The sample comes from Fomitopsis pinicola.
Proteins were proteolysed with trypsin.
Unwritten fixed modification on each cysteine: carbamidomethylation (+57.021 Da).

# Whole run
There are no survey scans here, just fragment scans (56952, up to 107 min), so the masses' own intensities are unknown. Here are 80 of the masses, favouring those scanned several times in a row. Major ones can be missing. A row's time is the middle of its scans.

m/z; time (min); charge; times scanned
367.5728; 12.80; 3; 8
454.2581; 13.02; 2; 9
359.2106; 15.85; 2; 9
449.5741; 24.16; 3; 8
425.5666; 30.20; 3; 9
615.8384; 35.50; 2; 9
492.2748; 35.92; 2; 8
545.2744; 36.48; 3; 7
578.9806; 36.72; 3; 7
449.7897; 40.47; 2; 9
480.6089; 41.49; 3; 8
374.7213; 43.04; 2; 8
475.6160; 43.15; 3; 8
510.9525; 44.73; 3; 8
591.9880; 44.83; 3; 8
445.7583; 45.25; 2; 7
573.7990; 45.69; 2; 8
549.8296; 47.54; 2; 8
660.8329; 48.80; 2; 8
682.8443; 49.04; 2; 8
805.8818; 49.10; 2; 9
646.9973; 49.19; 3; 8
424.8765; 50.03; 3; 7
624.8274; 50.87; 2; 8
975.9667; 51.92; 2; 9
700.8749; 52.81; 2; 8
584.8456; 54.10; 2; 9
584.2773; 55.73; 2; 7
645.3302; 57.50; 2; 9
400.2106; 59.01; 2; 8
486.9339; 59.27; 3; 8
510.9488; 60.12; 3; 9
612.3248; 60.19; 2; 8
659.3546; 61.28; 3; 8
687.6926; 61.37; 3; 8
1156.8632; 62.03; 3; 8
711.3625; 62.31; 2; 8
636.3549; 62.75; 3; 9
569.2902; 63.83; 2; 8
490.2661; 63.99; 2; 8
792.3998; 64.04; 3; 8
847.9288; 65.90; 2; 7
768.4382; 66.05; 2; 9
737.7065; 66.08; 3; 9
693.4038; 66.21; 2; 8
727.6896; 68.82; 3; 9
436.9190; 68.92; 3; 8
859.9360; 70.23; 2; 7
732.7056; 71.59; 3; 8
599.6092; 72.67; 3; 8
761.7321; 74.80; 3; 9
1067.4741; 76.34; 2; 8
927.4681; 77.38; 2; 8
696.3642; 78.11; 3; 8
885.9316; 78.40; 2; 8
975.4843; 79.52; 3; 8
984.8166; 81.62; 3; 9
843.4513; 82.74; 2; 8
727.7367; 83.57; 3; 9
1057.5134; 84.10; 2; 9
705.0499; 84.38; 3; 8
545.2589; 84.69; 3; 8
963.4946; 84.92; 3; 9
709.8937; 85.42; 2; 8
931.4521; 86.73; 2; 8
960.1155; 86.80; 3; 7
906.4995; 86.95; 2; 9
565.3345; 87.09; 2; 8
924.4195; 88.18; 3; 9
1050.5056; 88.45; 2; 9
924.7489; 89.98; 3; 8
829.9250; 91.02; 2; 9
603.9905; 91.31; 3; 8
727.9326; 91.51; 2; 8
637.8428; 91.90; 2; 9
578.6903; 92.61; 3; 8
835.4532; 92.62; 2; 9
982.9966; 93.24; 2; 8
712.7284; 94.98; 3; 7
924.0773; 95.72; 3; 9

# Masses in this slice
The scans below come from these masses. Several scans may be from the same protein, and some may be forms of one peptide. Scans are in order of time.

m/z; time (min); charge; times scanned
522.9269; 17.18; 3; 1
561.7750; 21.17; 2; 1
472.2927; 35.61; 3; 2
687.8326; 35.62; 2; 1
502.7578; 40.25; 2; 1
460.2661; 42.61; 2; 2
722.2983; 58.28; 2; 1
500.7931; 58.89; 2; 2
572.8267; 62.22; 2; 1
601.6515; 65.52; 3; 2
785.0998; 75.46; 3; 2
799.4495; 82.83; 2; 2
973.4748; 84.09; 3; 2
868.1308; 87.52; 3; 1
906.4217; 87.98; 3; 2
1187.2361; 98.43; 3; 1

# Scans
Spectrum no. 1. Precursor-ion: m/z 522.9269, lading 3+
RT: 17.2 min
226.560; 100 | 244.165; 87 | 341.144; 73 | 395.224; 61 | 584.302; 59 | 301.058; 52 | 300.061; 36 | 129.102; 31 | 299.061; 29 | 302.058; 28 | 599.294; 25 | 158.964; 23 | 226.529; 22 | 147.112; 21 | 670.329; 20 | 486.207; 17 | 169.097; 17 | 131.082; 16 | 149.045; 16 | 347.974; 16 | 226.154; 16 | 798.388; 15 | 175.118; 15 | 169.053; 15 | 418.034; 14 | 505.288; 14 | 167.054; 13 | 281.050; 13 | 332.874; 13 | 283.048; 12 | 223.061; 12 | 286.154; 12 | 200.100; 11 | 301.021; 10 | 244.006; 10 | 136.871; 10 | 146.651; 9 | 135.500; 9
Fragment annotation: 129.102 y1-H2O; 147.112 y1; 226.154 y2-H2O; 244.165 y2; 341.144 int. PAGD; 486.207 b4; 584.302 y6; 599.294 b5; 670.329 b6; 798.388 b7
First choice: AYHNIAQNAPAGDPK [confident]
From: T-complex protein 1 subunit alpha (FOMPIDRAFT_1021074, S8ELA9, Fomitopsis schrenkii)

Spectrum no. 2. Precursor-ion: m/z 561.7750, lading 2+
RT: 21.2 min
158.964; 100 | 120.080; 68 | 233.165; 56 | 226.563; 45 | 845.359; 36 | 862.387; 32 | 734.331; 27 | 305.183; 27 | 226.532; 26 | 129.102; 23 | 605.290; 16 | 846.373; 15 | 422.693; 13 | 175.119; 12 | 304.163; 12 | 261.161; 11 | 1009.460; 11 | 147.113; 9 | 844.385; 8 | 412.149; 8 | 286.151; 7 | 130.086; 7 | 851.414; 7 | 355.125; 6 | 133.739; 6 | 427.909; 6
Fragment annotation: 120.080 immonium F; 129.102 y1-H2O; 130.086 y1-NH3; 147.113 y1; 233.165 a2; 261.161 b2; 305.183 y3; 422.693 y8-H2O++; 605.290 y6; 734.331 y7; 844.385 y8-H2O; 845.359 y8-NH3; 862.387 y8; 1009.460 y9
First choice: LFQENADGTK [confident]
From: Dipeptidyl peptidase 3 (FOMPIDRAFT_1021141, S8ELQ5, Fomitopsis schrenkii)

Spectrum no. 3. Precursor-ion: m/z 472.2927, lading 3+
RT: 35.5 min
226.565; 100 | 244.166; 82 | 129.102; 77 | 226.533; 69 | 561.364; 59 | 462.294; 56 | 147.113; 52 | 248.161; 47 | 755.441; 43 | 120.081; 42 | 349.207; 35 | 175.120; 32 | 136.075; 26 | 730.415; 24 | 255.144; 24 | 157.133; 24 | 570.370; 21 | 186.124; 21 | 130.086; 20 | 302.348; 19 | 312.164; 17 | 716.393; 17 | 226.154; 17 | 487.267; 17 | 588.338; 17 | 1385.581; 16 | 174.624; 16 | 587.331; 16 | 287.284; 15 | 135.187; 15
Fragment annotation: 129.102 y1-H2O; 130.086 y1-NH3; 147.113 y1; 248.161 y2; 349.207 y3; 462.294 y4; 561.364 y5; 570.370 b6; 755.441 b8
First choice: KILASGANVVLTTK [confident]
From: T-complex protein 1 subunit alpha (FOMPIDRAFT_1021074, S8ELA9, Fomitopsis schrenkii)

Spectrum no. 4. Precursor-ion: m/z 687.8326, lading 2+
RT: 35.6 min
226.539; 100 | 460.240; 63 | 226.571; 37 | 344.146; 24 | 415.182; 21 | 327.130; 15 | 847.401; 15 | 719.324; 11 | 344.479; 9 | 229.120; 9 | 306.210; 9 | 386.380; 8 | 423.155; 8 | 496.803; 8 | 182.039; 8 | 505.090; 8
Fragment annotation: 229.120 b2; 344.146 b3; 415.182 b4; 460.240 y4; 847.401 y7
First choice: IDDAIQCVPESK [probable]
From: T-complex protein 1 subunit alpha (FOMPIDRAFT_1021074, S8ELA9, Fomitopsis schrenkii)

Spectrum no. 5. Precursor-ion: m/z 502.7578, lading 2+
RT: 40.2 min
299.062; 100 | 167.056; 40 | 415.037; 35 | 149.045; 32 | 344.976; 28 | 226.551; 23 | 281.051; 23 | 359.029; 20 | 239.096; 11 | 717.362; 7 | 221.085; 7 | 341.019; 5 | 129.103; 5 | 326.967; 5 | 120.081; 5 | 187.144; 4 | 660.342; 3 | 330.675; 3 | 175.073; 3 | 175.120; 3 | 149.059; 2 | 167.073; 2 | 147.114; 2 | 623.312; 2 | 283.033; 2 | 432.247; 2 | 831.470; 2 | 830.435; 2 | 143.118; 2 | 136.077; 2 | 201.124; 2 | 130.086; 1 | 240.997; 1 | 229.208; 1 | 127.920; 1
Fragment annotation: 129.103 y1-H2O; 130.086 y1-NH3; 147.114 y1; 175.073 b2; 330.675 y6++; 432.247 y4; 660.342 y6; 717.362 y7
First choice: SSLGPMGLDK [probable]
From: T-complex protein 1 subunit alpha (FOMPIDRAFT_1021074, S8ELA9, Fomitopsis schrenkii)

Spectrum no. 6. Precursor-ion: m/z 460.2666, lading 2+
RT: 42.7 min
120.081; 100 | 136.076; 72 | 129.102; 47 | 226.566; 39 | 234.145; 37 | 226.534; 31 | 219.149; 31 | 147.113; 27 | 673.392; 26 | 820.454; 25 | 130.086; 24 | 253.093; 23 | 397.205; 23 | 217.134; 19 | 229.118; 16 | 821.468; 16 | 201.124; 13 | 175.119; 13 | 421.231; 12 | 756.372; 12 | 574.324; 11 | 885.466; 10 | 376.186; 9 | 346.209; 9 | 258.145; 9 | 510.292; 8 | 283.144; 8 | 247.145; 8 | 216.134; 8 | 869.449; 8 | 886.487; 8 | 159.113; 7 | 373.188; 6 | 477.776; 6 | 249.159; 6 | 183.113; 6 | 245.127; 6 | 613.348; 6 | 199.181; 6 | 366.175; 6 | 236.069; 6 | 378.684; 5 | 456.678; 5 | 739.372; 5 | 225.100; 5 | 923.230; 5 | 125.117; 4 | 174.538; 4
Fragment annotation: 120.081 immonium F; 129.102 y1-H2O; 130.086 y1-NH3; 147.113 y1; 219.149 a2; 247.145 b2; 258.145 y2-NH3; 346.209 b3; 574.324 b5; 673.392 y6; 820.454 y7
First choice: VFVDLAQK [confident]
From: T-complex protein 1 subunit alpha (FOMPIDRAFT_1021074, S8ELA9, Fomitopsis schrenkii)
Probable second peptide in the scan: LDHKFDLLYSK, 3+, precursor 460.25. Ions: 229.118 b2; 234.145 y2; 366.175 b3; 397.205 y3; 510.292 y4; 756.372 b6; 869.449 b7; 885.466 y7

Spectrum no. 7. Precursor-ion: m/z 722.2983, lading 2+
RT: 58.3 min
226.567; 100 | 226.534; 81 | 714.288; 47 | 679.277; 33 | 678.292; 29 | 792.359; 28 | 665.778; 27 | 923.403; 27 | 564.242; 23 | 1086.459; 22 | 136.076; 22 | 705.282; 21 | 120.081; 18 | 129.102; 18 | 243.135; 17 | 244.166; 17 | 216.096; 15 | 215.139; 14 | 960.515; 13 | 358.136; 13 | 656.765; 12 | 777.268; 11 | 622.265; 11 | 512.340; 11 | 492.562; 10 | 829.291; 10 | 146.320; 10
Fragment annotation: 136.076 immonium Y; 358.136 b4; 564.242 y4; 679.277 y5; 792.359 y6; 923.403 y7; 1086.459 y8
First choice: GANDYMLDEMER [probable]
From: T-complex protein 1 subunit alpha (FOMPIDRAFT_1021074, S8ELA9, Fomitopsis schrenkii)

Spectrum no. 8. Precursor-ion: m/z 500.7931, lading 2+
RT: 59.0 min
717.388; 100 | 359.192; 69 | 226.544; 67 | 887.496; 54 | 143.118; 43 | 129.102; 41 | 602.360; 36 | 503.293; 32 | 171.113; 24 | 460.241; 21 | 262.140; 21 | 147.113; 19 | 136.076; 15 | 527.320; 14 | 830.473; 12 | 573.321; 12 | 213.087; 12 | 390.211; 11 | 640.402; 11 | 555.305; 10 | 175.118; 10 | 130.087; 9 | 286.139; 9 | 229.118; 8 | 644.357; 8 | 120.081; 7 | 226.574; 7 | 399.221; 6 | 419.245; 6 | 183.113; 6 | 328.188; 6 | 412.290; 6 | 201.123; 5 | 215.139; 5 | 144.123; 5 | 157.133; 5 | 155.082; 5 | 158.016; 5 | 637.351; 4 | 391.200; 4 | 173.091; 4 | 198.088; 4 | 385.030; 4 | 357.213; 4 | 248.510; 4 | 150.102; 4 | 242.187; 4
Fragment annotation: 143.118 a2; 144.123 a2 isotope; 171.113 b2; 175.118 y1; 201.123 int. ID-CO; 229.118 int. ID; 286.139 int. GID; 328.188 int. IDV; 359.192 y6++; 390.211 y3; 399.221 b4; 503.293 y4; 602.360 y5; 717.388 y6; 830.473 y7; 887.496 y8
First choice: LGIDVLNTR [confident]
From: Dipeptidyl peptidase 3 (FOMPIDRAFT_1021141, S8ELQ5, Fomitopsis schrenkii)
Probable second peptide in the scan: GLKLDLNTALTPDK, 3+, precursor 500.29. Ions: 147.113 y1; 262.140 y2; 412.290 b4; 460.241 y4; 527.320 b5; 573.321 y5; 640.402 b6; 644.357 y6

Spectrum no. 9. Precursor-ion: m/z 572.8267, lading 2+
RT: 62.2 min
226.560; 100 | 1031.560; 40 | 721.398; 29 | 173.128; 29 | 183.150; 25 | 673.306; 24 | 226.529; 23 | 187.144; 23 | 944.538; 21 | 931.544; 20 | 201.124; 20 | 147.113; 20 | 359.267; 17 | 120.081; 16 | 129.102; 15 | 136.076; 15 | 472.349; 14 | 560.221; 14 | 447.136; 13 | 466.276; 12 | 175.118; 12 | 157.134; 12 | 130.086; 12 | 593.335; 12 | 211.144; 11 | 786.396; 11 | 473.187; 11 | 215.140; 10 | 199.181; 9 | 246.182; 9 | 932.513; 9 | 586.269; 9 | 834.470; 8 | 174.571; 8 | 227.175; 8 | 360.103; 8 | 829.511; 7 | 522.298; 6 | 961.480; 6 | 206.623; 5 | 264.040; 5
Fragment annotation: 129.102 y1-H2O; 130.086 y1-NH3; 147.113 y1; 173.128 a2; 201.124 b2; 246.182 y2; 359.267 y3; 360.103 int. DDE; 447.136 int. SDDE; 472.349 y4; 473.187 int. DDEL; 560.221 b5; 673.306 b6; 786.396 b7; 829.511 y7; 944.538 y8; 1031.560 y9
First choice: ISDDELILVK [confident]
From: T-complex protein 1 subunit alpha (FOMPIDRAFT_1021074, S8ELA9, Fomitopsis schrenkii)

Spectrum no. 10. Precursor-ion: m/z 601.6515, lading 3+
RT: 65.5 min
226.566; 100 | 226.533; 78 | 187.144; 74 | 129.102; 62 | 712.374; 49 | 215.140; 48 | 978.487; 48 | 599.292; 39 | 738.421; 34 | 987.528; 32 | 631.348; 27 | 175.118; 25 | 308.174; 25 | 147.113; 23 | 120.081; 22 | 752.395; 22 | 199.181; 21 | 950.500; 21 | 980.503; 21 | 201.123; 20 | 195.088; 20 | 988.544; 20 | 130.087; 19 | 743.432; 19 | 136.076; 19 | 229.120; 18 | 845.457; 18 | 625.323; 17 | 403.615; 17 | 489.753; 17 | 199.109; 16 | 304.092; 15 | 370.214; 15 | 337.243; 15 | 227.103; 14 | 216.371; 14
Fragment annotation: 120.081 immonium F; 129.102 y1-H2O; 130.087 y1-NH3; 136.076 immonium Y; 147.113 y1; 195.088 b2; 308.174 b3; 489.753 y9++; 599.292 b5; 712.374 b6; 752.395 y7; 978.487 y9
First choice: GHIYQLLPESSNFIGK [possible]; GHIYQLIPESSNFIGK [possible]
From: Dipeptidyl peptidase 3 (FOMPIDRAFT_1021141, S8ELQ5, Fomitopsis schrenkii)

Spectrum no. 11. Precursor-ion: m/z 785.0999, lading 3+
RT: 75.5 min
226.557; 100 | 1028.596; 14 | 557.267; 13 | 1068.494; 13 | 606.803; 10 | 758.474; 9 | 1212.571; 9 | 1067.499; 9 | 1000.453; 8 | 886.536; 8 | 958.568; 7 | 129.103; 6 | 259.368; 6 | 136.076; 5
Fragment annotation: 129.103 y1-H2O; 557.267 b10++; 606.803 b11++; 758.474 y7; 886.536 y8; 1028.596 y10
First choice: ISGQDVRDQNVLAAQTIANIVK [possible]
From: T-complex protein 1 subunit alpha (FOMPIDRAFT_1021074, S8ELA9, Fomitopsis schrenkii), if the peptide is right

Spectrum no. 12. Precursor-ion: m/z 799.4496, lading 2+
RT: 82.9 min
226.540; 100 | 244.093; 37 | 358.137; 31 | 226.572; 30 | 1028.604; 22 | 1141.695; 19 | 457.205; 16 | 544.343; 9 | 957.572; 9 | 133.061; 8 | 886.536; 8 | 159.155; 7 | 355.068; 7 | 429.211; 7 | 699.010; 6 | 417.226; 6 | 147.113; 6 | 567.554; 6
Fragment annotation: 147.113 y1; 244.093 b2; 358.137 b3; 429.211 a4; 457.205 b4; 544.343 y5; 886.536 y8; 957.572 y9; 1028.604 y10; 1141.695 y11
First choice: DQNVLAAQTIANIVK [confident]
From: T-complex protein 1 subunit alpha (FOMPIDRAFT_1021074, S8ELA9, Fomitopsis schrenkii)

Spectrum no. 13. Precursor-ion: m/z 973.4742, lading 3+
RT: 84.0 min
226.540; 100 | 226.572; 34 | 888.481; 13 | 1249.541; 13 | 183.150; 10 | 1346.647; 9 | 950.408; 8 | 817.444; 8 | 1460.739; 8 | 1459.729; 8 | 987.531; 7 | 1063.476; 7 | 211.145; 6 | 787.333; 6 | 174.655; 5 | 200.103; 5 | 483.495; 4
Fragment annotation: 787.333 b7; 817.444 y8; 888.481 y9; 950.408 b8; 987.531 y10; 1063.476 b9; 1249.541 b11; 1346.647 y13; 1459.729 y14; 1460.739 y14 isotope
First choice: EGHVSNYYLGEPILDDEVAAVQATAEK [probable]
From: Dipeptidyl peptidase 3 (FOMPIDRAFT_1021141, S8ELQ5, Fomitopsis schrenkii)

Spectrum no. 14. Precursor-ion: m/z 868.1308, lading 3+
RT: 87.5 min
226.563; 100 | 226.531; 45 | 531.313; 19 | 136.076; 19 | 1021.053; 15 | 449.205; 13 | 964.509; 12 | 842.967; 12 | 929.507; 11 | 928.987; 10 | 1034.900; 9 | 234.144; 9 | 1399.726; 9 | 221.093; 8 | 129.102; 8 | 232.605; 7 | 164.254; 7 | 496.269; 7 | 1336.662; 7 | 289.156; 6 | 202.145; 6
Fragment annotation: 129.102 y1-H2O; 136.076 immonium Y; 221.093 b2; 234.144 y2; 449.205 b4; 531.313 y5; 842.967 y16++; 928.987 y18++; 964.509 y19++; 1021.053 y20++
First choice: YGLDLLAGDVRDNVTAGVLEPTVSK [probable]
From: T-complex protein 1 subunit alpha (FOMPIDRAFT_1021074, S8ELA9, Fomitopsis schrenkii)

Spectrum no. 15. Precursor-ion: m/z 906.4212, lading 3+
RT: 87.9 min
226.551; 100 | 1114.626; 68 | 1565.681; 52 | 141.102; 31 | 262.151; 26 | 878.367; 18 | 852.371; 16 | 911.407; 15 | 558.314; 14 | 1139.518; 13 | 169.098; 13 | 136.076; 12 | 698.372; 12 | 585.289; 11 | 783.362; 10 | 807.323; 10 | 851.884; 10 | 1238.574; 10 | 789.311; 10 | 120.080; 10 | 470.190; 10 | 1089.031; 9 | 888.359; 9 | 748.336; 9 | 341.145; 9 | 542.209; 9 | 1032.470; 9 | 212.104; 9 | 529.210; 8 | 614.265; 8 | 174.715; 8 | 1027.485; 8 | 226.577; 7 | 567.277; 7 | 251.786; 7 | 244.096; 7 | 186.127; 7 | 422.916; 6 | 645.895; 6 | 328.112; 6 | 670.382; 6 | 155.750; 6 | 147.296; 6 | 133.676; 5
Fragment annotation: 120.080 immonium F; 136.076 immonium Y; 141.102 a2; 169.098 b2; 262.151 y2; 341.145 int. PNE; 470.190 int. PNEE; 542.209 int. PDDVD; 748.336 y6; 783.362 y13++; 851.884 y14++; 911.407 y7; 1032.470 y17++; 1089.031 y18++; 1139.518 y9; 1238.574 y10; 1565.681 y13
First choice: APNEELTFIHPDDVDLYNAWDSR [probable]
From: Dipeptidyl peptidase 3 (FOMPIDRAFT_1021141, S8ELQ5, Fomitopsis schrenkii)

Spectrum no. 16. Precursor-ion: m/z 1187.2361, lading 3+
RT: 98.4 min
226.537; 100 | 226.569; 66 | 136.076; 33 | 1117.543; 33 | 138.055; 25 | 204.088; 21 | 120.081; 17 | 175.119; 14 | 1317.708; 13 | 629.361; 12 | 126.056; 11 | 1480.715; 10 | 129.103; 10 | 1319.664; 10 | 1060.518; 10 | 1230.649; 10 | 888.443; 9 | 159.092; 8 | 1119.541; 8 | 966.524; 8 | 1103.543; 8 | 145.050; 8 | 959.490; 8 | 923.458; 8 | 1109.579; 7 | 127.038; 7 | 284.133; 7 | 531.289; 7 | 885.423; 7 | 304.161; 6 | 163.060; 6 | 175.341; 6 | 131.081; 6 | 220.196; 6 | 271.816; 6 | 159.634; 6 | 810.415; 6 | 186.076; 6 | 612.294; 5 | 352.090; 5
Fragment annotation: 136.076 immonium Y; 175.119 y1; 304.161 y2; 531.289 y4; 888.443 y7; 959.490 y8; 1060.518 y9; 1117.543 y10; 1230.649 y11; 1480.715 y13
First choice: ATGGTLVSSLANLEGEESYEASYLGTAEEVVQER [probable]
From: T-complex protein 1 subunit alpha (FOMPIDRAFT_1021074, S8ELA9, Fomitopsis schrenkii)

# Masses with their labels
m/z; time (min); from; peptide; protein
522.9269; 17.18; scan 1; AYHNIAQNAPAGDPK; T-complex protein 1 subunit alpha (S8ELA9)
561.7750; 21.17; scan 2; LFQENADGTK; Dipeptidyl peptidase 3 (S8ELQ5)
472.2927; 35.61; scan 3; KILASGANVVLTTK; T-complex protein 1 subunit alpha (S8ELA9)
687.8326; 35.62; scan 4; IDDAIQCVPESK; T-complex protein 1 subunit alpha (S8ELA9)
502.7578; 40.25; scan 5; SSLGPMGLDK; T-complex protein 1 subunit alpha (S8ELA9)
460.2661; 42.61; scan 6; VFVDLAQK; T-complex protein 1 subunit alpha (S8ELA9)
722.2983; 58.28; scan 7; GANDYMLDEMER; T-complex protein 1 subunit alpha (S8ELA9)
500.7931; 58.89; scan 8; LGIDVLNTR; Dipeptidyl peptidase 3 (S8ELQ5)
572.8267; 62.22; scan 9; ISDDELILVK; T-complex protein 1 subunit alpha (S8ELA9)
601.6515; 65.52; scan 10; GHIYQLLPESSNFIGK (I or L uncertain); Dipeptidyl peptidase 3 (S8ELQ5)
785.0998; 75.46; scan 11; ISGQDVRDQNVLAAQTIANIVK (uncertain); T-complex protein 1 subunit alpha (S8ELA9), if the peptide is right
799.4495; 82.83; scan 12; DQNVLAAQTIANIVK; T-complex protein 1 subunit alpha (S8ELA9)
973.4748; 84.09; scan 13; EGHVSNYYLGEPILDDEVAAVQATAEK; Dipeptidyl peptidase 3 (S8ELQ5)
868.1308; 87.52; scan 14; YGLDLLAGDVRDNVTAGVLEPTVSK; T-complex protein 1 subunit alpha (S8ELA9)
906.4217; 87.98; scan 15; APNEELTFIHPDDVDLYNAWDSR; Dipeptidyl peptidase 3 (S8ELQ5)
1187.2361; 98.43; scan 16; ATGGTLVSSLANLEGEESYEASYLGTAEEVVQER; T-complex protein 1 subunit alpha (S8ELA9)

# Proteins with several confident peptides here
- Scans 1, 3, 4, 5, 6, 7, 9, 12, 14 and 16: 10 peptides of T-complex protein 1 subunit alpha (FOMPIDRAFT_1021074, S8ELA9, Fomitopsis schrenkii). These scans cover residues 24-48, 79-86, 282-295, 327-370, 384-395, 474-488, 494-518 and 535-546 of its 554 residues. Scan 11 may belong here too.
- Scans 2, 8, 10, 13 and 15: 5 peptides of Dipeptidyl peptidase 3 (FOMPIDRAFT_1021141, S8ELQ5, Fomitopsis schrenkii). These scans cover residues 149-164, 167-202, 410-432 and 451-460 of its 693 residues.